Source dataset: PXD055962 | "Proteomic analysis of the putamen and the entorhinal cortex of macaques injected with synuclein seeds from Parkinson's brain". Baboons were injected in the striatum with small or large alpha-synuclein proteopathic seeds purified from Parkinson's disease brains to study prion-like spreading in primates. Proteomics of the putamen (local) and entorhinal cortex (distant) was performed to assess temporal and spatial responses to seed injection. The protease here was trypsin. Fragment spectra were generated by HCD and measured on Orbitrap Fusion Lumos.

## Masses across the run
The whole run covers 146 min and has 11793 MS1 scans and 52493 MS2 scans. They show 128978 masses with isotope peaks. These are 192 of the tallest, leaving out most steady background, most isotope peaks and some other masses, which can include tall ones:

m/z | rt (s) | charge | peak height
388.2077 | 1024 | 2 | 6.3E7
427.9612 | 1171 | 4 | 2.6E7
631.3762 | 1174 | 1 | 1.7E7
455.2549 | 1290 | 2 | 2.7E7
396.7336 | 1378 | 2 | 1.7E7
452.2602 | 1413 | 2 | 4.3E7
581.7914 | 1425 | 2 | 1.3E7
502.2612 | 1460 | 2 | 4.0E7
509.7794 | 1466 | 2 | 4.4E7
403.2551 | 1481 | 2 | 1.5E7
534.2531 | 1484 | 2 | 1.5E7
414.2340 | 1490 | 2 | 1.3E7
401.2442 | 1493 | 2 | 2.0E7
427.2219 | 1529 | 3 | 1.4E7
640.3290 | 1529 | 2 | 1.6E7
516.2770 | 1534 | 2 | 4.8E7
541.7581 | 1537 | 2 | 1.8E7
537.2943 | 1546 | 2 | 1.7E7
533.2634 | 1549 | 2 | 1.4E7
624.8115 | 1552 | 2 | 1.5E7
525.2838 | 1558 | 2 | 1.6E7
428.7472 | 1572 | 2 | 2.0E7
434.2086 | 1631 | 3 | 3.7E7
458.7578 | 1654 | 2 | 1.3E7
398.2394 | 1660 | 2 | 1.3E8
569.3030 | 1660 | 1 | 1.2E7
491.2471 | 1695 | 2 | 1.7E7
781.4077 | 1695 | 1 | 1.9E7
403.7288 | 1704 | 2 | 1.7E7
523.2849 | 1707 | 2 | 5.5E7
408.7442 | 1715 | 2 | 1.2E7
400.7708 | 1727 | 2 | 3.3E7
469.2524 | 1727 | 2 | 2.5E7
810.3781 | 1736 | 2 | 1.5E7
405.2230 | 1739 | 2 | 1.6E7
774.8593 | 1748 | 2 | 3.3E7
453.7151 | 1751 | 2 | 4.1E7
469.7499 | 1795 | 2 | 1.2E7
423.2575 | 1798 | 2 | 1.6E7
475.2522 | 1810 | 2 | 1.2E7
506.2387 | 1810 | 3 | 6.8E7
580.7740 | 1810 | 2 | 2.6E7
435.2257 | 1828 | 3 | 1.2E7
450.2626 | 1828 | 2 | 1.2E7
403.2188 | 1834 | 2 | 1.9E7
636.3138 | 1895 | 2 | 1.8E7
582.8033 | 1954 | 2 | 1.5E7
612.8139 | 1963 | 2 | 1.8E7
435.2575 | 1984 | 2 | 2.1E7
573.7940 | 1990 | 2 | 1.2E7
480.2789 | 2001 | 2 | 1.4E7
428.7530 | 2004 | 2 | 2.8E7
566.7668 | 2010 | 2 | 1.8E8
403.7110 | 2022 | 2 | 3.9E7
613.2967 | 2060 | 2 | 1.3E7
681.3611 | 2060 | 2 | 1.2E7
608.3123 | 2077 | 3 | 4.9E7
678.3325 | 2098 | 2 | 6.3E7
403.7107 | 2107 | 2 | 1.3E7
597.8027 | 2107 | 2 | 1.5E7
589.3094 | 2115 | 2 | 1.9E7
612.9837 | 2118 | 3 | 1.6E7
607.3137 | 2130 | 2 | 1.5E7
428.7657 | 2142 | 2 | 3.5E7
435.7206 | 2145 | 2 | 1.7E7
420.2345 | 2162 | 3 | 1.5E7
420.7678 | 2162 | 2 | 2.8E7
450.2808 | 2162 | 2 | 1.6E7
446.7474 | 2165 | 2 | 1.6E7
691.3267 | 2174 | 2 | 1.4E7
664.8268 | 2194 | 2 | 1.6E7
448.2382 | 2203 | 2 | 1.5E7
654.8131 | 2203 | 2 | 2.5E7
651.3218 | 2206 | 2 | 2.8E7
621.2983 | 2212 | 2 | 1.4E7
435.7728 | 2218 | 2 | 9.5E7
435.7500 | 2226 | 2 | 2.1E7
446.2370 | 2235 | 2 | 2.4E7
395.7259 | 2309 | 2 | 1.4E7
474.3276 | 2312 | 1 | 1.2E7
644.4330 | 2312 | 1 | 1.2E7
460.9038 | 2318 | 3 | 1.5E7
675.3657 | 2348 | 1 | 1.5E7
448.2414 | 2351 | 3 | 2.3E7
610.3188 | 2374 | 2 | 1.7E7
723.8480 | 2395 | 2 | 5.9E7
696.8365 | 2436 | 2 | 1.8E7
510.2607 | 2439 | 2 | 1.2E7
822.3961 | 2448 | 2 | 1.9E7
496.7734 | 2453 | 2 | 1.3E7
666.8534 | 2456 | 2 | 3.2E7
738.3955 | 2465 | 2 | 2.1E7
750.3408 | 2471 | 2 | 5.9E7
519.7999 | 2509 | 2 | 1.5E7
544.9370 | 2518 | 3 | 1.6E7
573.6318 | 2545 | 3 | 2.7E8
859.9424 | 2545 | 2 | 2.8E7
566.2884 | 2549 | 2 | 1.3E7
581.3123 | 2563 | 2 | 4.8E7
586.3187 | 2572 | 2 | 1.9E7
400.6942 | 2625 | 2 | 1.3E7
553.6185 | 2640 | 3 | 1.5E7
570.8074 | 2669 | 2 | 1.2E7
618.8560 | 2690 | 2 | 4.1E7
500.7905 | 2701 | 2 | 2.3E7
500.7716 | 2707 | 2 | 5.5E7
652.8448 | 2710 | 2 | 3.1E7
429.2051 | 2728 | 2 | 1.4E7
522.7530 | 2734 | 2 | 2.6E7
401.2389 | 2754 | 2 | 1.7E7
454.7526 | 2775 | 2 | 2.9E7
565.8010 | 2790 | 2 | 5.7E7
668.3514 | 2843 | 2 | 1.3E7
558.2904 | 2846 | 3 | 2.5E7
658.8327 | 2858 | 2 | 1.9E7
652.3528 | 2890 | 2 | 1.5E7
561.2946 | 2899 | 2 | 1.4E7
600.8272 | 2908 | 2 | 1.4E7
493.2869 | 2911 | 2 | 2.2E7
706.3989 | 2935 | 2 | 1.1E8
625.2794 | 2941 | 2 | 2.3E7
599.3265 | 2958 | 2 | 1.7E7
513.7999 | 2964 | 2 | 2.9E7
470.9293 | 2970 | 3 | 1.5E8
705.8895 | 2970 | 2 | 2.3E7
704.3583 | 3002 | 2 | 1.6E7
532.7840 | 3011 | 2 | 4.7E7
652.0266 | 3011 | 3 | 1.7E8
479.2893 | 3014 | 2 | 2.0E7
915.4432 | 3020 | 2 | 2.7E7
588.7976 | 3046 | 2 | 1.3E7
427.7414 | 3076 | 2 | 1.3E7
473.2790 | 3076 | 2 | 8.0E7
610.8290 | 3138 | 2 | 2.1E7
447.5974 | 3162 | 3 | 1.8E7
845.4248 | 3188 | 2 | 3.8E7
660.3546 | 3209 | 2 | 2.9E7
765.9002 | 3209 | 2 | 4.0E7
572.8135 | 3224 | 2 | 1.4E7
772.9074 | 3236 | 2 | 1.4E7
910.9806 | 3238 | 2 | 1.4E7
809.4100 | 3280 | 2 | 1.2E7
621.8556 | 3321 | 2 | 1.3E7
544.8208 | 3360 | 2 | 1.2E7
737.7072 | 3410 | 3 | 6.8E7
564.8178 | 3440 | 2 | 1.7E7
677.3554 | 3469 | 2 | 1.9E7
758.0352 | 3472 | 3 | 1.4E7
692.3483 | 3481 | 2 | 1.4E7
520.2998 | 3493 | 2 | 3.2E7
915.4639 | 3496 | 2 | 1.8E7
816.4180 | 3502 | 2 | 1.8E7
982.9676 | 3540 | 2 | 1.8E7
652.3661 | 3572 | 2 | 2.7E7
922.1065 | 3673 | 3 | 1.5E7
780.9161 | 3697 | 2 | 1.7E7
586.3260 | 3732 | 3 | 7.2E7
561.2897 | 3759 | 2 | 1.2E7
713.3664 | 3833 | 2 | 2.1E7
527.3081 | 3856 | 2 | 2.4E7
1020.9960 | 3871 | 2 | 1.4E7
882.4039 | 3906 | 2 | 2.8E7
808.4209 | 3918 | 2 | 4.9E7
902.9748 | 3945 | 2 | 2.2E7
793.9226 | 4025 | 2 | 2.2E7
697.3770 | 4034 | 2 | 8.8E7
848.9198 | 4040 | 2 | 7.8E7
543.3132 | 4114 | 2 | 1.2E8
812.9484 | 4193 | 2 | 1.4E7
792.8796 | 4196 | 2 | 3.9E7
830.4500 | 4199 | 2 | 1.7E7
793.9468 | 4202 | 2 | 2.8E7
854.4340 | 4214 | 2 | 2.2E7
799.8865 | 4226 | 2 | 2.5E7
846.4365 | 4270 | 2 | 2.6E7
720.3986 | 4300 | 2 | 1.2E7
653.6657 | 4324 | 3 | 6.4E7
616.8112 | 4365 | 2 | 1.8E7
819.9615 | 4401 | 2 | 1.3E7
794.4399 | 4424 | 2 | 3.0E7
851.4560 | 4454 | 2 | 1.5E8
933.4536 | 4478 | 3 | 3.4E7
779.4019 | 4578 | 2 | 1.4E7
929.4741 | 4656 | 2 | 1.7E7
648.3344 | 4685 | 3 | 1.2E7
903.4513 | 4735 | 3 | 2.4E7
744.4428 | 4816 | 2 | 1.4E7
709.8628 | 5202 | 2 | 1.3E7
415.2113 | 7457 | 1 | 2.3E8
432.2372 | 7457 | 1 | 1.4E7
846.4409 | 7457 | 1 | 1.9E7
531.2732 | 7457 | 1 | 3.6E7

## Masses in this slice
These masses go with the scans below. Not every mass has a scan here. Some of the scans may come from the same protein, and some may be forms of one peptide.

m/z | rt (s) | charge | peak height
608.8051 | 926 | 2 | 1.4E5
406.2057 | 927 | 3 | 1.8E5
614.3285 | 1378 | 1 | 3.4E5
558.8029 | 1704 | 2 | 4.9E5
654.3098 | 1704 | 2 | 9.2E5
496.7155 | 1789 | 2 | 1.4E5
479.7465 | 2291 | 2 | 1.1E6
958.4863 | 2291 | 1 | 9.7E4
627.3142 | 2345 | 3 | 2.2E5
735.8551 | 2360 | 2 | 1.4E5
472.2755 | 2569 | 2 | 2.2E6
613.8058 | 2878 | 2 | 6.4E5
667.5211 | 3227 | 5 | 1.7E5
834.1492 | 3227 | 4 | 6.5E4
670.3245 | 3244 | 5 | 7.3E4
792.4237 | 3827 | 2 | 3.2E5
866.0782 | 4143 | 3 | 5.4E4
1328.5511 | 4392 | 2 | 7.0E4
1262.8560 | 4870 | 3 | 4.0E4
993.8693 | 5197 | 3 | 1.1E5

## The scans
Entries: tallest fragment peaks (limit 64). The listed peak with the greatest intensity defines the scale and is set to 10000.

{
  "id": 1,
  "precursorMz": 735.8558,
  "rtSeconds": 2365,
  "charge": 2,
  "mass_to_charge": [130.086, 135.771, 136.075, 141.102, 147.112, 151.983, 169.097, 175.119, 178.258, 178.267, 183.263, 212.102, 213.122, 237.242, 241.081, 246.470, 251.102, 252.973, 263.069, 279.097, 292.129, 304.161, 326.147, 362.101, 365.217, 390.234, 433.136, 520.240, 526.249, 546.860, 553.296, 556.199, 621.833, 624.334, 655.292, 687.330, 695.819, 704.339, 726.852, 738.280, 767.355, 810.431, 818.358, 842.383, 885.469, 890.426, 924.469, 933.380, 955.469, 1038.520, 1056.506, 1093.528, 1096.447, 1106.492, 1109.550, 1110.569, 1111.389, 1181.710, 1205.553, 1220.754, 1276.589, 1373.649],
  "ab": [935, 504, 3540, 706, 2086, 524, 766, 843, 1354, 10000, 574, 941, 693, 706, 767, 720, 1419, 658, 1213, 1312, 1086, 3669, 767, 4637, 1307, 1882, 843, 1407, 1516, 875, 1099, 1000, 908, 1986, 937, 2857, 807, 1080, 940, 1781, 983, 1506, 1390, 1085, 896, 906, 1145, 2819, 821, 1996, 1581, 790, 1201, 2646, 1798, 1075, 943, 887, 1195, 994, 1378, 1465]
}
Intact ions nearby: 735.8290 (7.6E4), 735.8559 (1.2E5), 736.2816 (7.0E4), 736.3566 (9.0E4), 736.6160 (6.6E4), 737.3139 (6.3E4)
What it could be: {"PPAVSEADLATDER": "99%"}
Matched peaks: y1 175.119, y2 304.161, b4 365.217, y4 520.240, y13++ 687.330, precursor-H2O++ 726.852, b8 767.355, y8 890.426, y10 1106.492, y11 1205.553, y12 1276.589, y13 1373.649

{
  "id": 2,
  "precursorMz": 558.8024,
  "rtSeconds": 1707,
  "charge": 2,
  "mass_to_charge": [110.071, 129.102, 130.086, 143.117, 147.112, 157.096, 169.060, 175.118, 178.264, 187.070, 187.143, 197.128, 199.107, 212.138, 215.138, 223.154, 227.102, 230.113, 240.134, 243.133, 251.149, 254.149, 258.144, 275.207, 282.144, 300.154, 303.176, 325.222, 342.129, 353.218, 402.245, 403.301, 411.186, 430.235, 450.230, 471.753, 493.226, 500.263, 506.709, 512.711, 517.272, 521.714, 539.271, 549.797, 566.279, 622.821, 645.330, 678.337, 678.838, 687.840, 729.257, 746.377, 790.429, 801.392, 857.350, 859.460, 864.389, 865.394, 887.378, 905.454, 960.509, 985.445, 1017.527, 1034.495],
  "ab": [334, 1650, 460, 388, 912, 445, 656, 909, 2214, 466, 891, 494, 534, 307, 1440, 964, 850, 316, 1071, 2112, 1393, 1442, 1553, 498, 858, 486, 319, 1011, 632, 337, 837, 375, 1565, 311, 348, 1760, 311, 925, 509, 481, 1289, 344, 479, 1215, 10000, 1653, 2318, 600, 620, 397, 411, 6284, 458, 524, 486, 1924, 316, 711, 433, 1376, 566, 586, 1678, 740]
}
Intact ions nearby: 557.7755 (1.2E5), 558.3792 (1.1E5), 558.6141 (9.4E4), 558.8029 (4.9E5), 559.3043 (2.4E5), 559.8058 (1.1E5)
What it could be: {"VGTLTQDVQR": "99%"}
Matched peaks: a2 129.102, b2 157.096, y1 175.118, b3-H2O 240.134, b3 258.144, y2 303.176, b4-H2O 353.218, y3 402.245, y7++ 430.235, y8-H2O++ 471.753, y9-H2O++ 500.263, y4 517.272, precursor-H2O++ 549.797, y5 645.330, y6 746.377, y7 859.460, y8 960.509, y9 1017.527
Apparently also in the isolation window: EGLELPEDEEEKKK (3+, m/z 558.28): y1 147.112, b2 187.070, y2 275.207, b3 300.154, y3 403.301, y6 790.429, y7 905.454, y8 1034.495

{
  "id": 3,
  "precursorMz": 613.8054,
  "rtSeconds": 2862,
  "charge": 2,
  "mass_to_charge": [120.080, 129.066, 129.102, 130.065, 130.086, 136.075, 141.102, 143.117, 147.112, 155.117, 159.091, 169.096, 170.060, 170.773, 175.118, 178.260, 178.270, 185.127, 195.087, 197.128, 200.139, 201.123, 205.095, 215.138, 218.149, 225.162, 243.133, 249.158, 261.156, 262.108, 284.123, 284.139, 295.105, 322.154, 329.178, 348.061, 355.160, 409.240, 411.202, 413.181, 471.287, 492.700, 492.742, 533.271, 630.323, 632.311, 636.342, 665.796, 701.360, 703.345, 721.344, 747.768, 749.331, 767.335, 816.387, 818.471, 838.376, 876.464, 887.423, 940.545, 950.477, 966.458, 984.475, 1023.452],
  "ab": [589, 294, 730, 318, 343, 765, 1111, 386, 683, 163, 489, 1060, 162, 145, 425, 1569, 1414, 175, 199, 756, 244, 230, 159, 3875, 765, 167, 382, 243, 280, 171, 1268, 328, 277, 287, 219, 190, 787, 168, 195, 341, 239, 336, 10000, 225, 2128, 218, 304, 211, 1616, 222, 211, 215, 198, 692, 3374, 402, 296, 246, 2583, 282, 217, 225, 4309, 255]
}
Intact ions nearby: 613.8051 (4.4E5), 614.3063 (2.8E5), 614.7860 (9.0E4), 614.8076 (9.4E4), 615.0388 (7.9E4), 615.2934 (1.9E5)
What it could be: {"EIPADAPWEAK": "99%"}
Matched peaks: y1-H2O 129.102, y1-NH3 130.086, internal PA-CO 141.102, y1 147.112, imm W 159.091, internal PA 169.096, y2-H2O 200.139, y2-NH3 201.123, a2 215.138, y2 218.149, b2 243.133, internal PAD 284.123, internal PW 284.139, y3-H2O 329.178, internal PADA 355.160, internal PWE 413.181, y9++ 492.742, y4 533.271, y5 630.323, y6 701.360, y7 816.387, y8 887.423, y9-H2O 966.458, y9 984.475

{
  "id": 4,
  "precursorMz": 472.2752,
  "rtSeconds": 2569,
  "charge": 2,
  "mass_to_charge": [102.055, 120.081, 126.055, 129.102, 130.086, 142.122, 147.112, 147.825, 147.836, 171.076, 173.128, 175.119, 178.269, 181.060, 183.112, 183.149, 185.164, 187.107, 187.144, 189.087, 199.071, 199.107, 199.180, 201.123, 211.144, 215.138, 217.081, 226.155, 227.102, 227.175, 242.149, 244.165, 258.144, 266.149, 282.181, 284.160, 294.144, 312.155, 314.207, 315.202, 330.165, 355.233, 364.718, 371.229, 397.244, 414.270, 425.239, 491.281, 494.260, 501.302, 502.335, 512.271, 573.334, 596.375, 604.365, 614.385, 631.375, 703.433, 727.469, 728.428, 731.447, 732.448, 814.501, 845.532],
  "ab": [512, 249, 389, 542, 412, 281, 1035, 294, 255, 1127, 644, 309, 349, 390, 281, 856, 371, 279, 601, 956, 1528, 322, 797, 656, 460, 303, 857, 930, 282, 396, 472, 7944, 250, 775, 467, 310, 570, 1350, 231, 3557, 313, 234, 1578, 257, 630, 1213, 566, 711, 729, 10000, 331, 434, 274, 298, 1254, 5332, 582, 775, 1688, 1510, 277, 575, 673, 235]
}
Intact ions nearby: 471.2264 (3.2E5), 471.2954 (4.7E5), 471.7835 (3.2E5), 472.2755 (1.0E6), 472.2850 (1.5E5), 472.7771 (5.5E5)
What it could be: {"ESLLSVAPK": "99%"}
Matched peaks: a1 102.055, y1-H2O 129.102, y1-NH3 130.086, y1 147.112, internal SL-CO 173.128, internal SL-H2O 183.112, internal SV 187.107, a2 189.087, b2-H2O 199.071, internal LL-CO 199.180, internal SL 201.123, b2 217.081, y2-H2O 226.155, internal LL 227.175, y5-H2O++ 242.149, y2 244.165, internal SVA 258.144, b3-H2O 312.155, internal SLL 314.207, y3 315.202, b3 330.165, y7-H2O++ 355.233, internal LSVA 371.229, y4-NH3 397.244, y4 414.270, b4-H2O 425.239, y5 501.302, b5-H2O 512.271, y6-H2O 596.375, y6 614.385, y7 727.469, y8 814.501

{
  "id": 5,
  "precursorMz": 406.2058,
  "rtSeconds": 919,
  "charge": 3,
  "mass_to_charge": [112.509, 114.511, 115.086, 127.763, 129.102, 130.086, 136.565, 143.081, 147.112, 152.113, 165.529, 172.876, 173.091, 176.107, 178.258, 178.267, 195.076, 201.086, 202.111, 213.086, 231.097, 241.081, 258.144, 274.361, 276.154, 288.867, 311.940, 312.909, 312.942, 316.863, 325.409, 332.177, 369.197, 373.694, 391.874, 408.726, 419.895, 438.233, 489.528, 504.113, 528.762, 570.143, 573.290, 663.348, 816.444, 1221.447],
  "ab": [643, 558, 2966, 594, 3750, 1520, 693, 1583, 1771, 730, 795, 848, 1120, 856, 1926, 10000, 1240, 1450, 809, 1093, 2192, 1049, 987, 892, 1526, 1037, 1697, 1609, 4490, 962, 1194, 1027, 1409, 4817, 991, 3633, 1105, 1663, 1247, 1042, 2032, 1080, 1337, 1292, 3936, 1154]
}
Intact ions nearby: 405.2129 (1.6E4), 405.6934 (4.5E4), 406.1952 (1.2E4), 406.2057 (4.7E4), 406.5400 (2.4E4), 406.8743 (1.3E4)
What it could be: {"AAEEPSKVEEK": "99%"}
Matched peaks: a2 115.086, y1-H2O 129.102, y1-NH3 130.086, b2 143.081, y1 147.112, y2-H2O 258.144, y2 276.154, y7++ 408.726, y9-H2O++ 528.762, y10++ 573.290, y7 816.444

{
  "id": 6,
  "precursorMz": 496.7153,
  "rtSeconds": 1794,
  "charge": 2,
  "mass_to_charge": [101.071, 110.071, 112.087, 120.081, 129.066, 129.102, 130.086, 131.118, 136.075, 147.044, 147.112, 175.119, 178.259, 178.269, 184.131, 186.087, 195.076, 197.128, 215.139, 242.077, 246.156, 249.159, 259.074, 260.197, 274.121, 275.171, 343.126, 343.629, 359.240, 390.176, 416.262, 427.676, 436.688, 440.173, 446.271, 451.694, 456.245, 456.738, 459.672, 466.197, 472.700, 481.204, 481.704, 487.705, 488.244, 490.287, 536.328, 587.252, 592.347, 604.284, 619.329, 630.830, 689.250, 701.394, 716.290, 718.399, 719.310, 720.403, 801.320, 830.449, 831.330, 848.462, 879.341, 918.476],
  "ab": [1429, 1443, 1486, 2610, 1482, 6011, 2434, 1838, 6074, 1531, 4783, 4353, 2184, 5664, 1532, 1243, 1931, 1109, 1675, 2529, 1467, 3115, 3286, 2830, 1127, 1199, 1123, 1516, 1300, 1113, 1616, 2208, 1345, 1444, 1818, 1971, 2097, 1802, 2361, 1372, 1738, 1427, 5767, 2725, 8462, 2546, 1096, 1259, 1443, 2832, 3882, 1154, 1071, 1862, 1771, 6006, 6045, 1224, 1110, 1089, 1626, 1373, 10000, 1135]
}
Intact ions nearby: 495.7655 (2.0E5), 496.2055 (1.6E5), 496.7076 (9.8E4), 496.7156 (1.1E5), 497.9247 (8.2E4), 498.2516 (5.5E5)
What it could be: {"IC(cam)DQWDR": "95%"}
Matched peaks: imm Q 101.071, imm R-NH3 112.087, y1 175.119, b2 274.121, y6++ 440.173, precursor-H2O++ 487.705, y4-NH3 587.252, y4 604.284, y5 719.310, y6 879.341

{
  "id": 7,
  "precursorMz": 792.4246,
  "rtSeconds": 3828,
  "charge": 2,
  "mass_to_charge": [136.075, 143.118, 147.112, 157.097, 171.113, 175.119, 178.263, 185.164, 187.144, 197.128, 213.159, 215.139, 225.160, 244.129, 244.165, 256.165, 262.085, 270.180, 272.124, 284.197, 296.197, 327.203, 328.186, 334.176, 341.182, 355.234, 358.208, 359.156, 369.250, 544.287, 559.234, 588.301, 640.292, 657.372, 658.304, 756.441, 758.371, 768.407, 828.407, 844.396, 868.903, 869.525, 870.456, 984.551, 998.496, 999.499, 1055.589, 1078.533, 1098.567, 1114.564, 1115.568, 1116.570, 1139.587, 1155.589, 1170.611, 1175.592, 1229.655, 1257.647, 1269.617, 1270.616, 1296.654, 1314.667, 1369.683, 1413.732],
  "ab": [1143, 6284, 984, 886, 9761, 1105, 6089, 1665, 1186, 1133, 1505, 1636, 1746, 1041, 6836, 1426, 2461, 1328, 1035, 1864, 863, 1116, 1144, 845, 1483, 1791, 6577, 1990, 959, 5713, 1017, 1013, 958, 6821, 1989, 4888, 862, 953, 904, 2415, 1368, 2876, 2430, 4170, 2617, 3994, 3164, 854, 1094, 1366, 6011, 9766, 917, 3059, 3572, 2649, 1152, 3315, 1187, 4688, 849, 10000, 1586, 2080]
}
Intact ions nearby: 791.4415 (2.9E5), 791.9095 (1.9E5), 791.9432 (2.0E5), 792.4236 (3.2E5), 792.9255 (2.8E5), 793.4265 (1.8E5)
What it could be: {"VAVGSDADLVIWNPK": "99%"}
Matched peaks: a2 143.118, y1 147.112, internal VG 157.097, b2 171.113, internal LV-CO 185.164, internal LV 213.159, internal VGS 244.129, y2 244.165, b3 270.180, b4 327.203, internal DLV 328.186, y3-NH3 341.182, y3 358.208, internal VGSD 359.156, y4 544.287, y5 657.372, y6 756.441, b9 828.407, y7 869.525, y8 984.551, y9 1055.589, y10 1170.611, y11 1257.647, y12-H2O 1296.654, y12 1314.667, y13 1413.732

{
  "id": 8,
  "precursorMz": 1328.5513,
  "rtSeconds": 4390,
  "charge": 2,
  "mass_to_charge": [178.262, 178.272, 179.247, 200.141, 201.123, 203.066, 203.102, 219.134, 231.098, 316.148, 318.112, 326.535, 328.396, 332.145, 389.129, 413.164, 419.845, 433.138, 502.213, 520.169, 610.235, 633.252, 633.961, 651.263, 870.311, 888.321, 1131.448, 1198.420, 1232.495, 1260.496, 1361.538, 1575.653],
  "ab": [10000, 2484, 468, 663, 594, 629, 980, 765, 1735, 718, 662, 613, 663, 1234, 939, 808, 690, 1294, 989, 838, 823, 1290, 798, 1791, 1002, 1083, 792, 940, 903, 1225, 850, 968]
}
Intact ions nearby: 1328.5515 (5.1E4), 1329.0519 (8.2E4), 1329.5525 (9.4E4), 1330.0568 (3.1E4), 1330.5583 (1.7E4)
What it could be: {"TETYDDYKDETTIDDSIMDADSL": "90%"}
Matched peaks: y2-H2O 201.123, internal DS 203.066, a2 203.102, y2 219.134, b2 231.098, y3-H2O 316.148, internal MDA 318.112, b3 332.145, internal DADS 389.129, internal MDAD 433.138, y5-H2O 502.213, b5 610.235, y6-H2O 633.252, y6 651.263, b7-H2O 870.311, b7 888.321, b9 1131.448, a10 1232.495, b10 1260.496, b11 1361.538

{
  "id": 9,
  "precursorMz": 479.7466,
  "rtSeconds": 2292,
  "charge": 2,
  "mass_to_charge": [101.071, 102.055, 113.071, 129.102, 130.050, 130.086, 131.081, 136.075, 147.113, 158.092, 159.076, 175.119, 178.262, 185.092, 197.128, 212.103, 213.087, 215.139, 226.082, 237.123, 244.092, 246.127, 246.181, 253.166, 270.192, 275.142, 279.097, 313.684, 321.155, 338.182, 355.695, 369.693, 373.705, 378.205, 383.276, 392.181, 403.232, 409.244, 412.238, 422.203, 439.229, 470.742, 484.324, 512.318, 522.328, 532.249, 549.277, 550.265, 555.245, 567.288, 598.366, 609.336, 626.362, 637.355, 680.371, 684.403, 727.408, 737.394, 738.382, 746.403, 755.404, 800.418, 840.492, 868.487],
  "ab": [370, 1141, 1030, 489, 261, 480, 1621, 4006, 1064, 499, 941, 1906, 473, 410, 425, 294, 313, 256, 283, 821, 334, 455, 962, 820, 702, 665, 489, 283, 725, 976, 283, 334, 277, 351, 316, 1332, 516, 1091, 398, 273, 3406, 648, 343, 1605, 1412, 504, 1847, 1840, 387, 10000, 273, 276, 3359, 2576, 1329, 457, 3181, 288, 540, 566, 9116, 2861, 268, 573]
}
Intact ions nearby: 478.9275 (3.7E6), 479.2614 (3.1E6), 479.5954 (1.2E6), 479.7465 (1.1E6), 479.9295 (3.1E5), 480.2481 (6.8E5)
What it could be: {"GTYDIYVK": "99%"}
Matched peaks: y1-H2O 129.102, y1-NH3 130.086, a2 131.081, imm Y 136.075, y1 147.113, b2 159.076, y2 246.181, internal YDI 392.181, y3 409.244, precursor-H2O++ 470.742, y4 522.328, internal YDIY 555.245, y5 637.355, y6 800.418

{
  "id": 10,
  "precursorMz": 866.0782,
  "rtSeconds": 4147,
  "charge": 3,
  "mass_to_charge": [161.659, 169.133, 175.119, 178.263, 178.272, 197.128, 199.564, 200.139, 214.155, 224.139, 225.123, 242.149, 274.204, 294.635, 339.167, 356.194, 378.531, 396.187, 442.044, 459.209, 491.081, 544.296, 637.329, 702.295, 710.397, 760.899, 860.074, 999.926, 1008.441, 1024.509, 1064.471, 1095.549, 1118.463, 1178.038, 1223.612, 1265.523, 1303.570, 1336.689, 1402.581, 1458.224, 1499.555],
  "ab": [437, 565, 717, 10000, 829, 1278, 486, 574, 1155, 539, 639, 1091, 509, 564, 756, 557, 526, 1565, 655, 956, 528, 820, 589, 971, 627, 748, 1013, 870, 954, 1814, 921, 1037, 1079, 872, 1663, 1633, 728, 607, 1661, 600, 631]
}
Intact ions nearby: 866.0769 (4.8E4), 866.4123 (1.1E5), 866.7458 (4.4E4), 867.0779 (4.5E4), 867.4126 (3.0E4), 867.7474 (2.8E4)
What it could be: {"QLNIIQNAEAVHFFC(cam)NYE(me)ESR": "20%", "QLNIIQNAEAVHFFC(cam)NYEE(me)SR": "20%"}
Matched peaks (first sequence): y1 175.119, a2 214.155, b2-H2O 224.139, b2-NH3 225.123, b2 242.149, b3-NH3 339.167, b3 356.194, precursor-H2O+++ 860.074, y17++ 1064.471, y8 1118.463, y19++ 1178.038, y9 1265.523, y10 1402.581

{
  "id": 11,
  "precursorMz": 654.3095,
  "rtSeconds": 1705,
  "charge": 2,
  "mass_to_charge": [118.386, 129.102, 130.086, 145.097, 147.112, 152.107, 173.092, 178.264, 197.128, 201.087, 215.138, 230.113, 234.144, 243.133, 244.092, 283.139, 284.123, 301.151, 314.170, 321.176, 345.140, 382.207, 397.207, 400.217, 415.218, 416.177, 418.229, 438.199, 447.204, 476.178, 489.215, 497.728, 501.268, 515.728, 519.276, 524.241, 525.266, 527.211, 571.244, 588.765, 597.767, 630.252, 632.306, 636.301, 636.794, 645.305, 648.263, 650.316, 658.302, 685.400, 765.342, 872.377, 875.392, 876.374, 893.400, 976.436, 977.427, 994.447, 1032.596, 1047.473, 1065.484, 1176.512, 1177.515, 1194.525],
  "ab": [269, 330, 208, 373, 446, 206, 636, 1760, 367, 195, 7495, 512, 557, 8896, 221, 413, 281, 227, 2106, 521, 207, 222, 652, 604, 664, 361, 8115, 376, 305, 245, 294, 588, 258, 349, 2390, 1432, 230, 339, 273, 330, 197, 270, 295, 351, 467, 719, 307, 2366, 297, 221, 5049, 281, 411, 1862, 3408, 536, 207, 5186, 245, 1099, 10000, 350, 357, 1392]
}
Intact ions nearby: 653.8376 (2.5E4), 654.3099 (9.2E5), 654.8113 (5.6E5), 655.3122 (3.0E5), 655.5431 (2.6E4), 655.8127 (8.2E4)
What it could be: {"LEATQDMTPSSK": "99%"}
Matched peaks: y1-H2O 129.102, y1-NH3 130.086, internal AT-CO 145.097, y1 147.112, internal AT 173.092, internal EA 201.087, a2 215.138, internal TQ 230.113, y2 234.144, b2 243.133, internal QD 244.092, internal ATQ-H2O 283.139, internal ATQ 301.151, b3 314.170, y3 321.176, internal TQD 345.140, b4-H2O 397.207, y4-H2O 400.217, b4 415.218, internal ATQD 416.177, y4 418.229, y8-H2O++ 438.199, y8++ 447.204, internal TQDM 476.178, y9-NH3++ 489.215, y9++ 497.728, y5-H2O 501.268, y5 519.276, y10-H2O++ 524.241, b5-H2O 525.266, y11-H2O++ 588.765, y11++ 597.767, y6-H2O 632.306, precursor-H2O++ 645.305, y6 650.316, b6 658.302, y7 765.342, b8-H2O 872.377, y8-H2O 875.392, y8-NH3 876.374, y8 893.400, y9-H2O 976.436, y9-NH3 977.427, y9 994.447, y10-H2O 1047.473, y10 1065.484, y11-H2O 1176.512, y11-H2O M+1 1177.515, y11 1194.525

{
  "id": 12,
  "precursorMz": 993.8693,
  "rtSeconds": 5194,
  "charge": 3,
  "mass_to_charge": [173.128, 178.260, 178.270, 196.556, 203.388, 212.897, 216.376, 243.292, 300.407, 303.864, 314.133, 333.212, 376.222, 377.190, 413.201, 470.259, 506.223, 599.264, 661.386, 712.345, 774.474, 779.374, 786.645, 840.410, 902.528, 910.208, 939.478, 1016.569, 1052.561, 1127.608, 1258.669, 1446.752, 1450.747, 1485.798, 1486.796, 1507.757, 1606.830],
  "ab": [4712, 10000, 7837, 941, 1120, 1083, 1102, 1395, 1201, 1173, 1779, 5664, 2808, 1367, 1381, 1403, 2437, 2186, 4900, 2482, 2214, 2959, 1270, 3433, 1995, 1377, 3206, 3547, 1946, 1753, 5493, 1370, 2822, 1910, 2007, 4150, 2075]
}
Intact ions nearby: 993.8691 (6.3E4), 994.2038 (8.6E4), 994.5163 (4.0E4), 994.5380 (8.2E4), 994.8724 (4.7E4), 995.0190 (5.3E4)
What it could be: {"SIPDTVGELQVIELNLNQNQISQISVK": "90%"}
Matched peaks: a2 173.128, internal PDT 314.133, y3 333.212, b4 413.201, internal ELQV 470.259, internal PDTVGE 599.264, y6 661.386, y7 774.474, y8 902.528, y9 1016.569, y10-NH3 1127.608, y11 1258.669, y13 1485.798, y13 M+1 1486.796

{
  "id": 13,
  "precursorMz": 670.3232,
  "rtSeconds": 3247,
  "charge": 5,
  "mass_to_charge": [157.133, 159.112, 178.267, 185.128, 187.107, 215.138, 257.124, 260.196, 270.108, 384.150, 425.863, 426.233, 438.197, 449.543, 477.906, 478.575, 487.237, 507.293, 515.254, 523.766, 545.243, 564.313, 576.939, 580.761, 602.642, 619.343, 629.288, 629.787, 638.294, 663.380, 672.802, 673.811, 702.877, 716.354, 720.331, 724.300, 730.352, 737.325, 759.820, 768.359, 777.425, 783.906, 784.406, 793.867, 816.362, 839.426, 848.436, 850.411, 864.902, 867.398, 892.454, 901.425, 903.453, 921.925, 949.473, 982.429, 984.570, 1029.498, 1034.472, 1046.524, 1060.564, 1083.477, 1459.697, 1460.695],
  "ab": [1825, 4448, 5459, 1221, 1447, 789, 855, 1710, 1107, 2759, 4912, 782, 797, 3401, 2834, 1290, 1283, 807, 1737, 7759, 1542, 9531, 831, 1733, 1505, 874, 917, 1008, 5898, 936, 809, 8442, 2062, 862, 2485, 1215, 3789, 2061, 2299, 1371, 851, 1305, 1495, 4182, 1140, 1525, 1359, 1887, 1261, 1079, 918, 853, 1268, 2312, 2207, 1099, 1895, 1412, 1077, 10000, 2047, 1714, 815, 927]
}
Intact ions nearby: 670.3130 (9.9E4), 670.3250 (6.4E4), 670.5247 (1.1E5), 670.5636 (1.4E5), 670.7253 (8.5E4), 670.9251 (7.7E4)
What it could be: no confident match

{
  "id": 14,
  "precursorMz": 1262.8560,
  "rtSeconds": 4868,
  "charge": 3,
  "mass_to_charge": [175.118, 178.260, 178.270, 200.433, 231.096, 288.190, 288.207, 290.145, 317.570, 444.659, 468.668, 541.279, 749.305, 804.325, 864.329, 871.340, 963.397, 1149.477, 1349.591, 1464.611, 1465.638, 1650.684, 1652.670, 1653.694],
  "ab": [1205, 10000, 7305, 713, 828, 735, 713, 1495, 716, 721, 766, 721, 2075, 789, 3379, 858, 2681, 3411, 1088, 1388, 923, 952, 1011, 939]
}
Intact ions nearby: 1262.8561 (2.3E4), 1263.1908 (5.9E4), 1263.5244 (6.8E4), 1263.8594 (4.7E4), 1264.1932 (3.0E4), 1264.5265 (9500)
What it could be: {"TETYDDYKDETTIDDSIMDADSLWVDTQDDDR": "90%"}
Matched peaks: y1 175.118, b2 231.096, y2 290.145, y6 749.305, y7 864.329, y8 963.397, y9 1149.477, y11 1349.591, y12 1464.611, y14 1650.684

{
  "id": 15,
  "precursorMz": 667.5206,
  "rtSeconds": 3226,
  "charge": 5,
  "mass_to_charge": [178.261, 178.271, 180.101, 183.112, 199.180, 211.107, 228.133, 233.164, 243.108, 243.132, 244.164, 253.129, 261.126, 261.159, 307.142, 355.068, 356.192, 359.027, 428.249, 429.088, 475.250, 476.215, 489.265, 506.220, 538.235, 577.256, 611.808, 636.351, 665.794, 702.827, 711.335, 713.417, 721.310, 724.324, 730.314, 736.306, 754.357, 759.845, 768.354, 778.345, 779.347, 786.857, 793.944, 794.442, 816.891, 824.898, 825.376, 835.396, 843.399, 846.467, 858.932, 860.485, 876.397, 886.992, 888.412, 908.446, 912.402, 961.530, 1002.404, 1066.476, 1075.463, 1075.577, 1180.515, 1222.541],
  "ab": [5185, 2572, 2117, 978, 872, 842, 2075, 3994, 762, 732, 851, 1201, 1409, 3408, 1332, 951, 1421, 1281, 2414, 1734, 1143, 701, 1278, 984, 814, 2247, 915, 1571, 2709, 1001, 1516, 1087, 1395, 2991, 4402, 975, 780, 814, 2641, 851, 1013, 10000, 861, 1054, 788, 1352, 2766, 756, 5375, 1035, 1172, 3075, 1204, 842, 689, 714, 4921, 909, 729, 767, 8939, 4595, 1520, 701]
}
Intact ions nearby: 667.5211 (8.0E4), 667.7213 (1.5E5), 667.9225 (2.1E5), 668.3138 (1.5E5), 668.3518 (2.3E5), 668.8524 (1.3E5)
What it could be: {"LNQPVTHVDQSSDNIIIETLNHEHYEC(cam)K": "90%"}
Matched peaks: b2-NH3 211.107, b2 228.133, y2 307.142, b3 356.192, y10++ 665.794, b13-NH3++ 702.827, b13++ 711.335, y11-H2O++ 721.310, y11++ 730.314, y5 736.306, b14-NH3++ 759.845, b14++ 768.354, y12-NH3++ 778.345, y12++ 786.857, b15++ 824.898, y13++ 843.399, y7 1002.404
Apparently also in the isolation window: IM(ox)NTFSVVPSPK (2+, m/z 668.35): y2 244.164, b2 261.126, y4 428.249, b4 476.215, y7 713.417, y8 860.485, b8 908.446, y9 961.530, y10 1075.577

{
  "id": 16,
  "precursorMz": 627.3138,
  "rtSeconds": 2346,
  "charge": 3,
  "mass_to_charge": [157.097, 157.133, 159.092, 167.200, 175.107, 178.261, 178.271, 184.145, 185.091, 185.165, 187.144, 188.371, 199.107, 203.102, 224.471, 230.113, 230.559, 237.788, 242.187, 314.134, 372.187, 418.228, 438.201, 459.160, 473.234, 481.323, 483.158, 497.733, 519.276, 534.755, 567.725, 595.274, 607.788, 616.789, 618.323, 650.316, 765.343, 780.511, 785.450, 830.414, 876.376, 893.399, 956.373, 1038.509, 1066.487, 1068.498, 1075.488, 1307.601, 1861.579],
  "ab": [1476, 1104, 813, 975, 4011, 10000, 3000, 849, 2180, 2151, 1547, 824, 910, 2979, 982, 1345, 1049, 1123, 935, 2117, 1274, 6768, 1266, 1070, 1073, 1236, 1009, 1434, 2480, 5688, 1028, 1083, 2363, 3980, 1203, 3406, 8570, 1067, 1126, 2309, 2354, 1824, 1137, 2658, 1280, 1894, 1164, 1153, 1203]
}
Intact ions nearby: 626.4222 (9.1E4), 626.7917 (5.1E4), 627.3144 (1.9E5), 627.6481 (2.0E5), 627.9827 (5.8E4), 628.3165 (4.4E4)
Relative to scan 11, this peptide measures about 572.32 Da heavier. The peaks in common include that scan's y4, y5, y6, y7, y8 and y9++.
What it could be: {"TTELKLEATQDMTPSSK": "99%"}
Matched peaks: a2 175.107, b2-H2O 185.091, internal TP 199.107, b2 203.102, internal TQ 230.113, internal LK 242.187, b3-H2O 314.134, y4 418.228, y8-H2O++ 438.201, y9++ 497.733, y5 519.276, y6 650.316, y7 765.343, y15-H2O++ 830.414, y8-NH3 876.376, y8 893.399, y12 1307.601

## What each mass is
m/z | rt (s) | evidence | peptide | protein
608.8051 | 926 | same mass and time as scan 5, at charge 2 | AAEEPSKVEEK | MARCKS
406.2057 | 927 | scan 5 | AAEEPSKVEEK | MARCKS
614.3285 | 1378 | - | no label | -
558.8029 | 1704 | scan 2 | VGTLTQDVQR | GABBR2
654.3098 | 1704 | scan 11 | LEATQDMTPSSK | MAP2
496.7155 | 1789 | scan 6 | IC(cam)DQWDR | ACTN2
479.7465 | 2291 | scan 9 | GTYDIYVK | PRKAR2B
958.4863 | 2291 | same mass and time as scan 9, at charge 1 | GTYDIYVK | PRKAR2B
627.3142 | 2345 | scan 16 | TTELKLEATQDMTPSSK | MAP2
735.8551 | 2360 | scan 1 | PPAVSEADLATDER | MAP2
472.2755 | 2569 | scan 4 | ESLLSVAPK | ABAT
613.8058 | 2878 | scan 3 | EIPADAPWEAK | MAOA
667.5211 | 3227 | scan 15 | LNQPVTHVDQSSDNIIIETLNHEHYEC(cam)K | MAOA
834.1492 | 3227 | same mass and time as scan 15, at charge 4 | LNQPVTHVDQSSDNIIIETLNHEHYEC(cam)K | MAOA
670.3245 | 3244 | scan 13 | no label | -
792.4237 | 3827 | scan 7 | VAVGSDADLVIWNPK | DPYSL4
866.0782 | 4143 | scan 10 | QLNIIQNAEAVHFFC(cam)NYE(me)ESR (only a guess) | ABAT, if the peptide is right
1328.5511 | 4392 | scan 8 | TETYDDYKDETTIDDSIMDADSL | MAP2
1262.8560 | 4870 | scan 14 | TETYDDYKDETTIDDSIMDADSLWVDTQDDDR | MAP2
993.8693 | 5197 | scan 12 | SIPDTVGELQVIELNLNQNQISQISVK | LRRC57

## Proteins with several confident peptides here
- Scans 1, 8, 11, 14 and 16: 5 peptides of Microtubule-associated protein (MAP2, A0A8I5NUT6, Papio anubis). These scans cover residues 1149-1165, 1258-1271 and 1448-1479 of its 1994 residues.
- Scans 3 and 15: 2 peptides of Amine oxidase (MAOA, A0A096P0Q6, Papio anubis). These scans cover residues 585-595 and 688-715 of its 976 residues.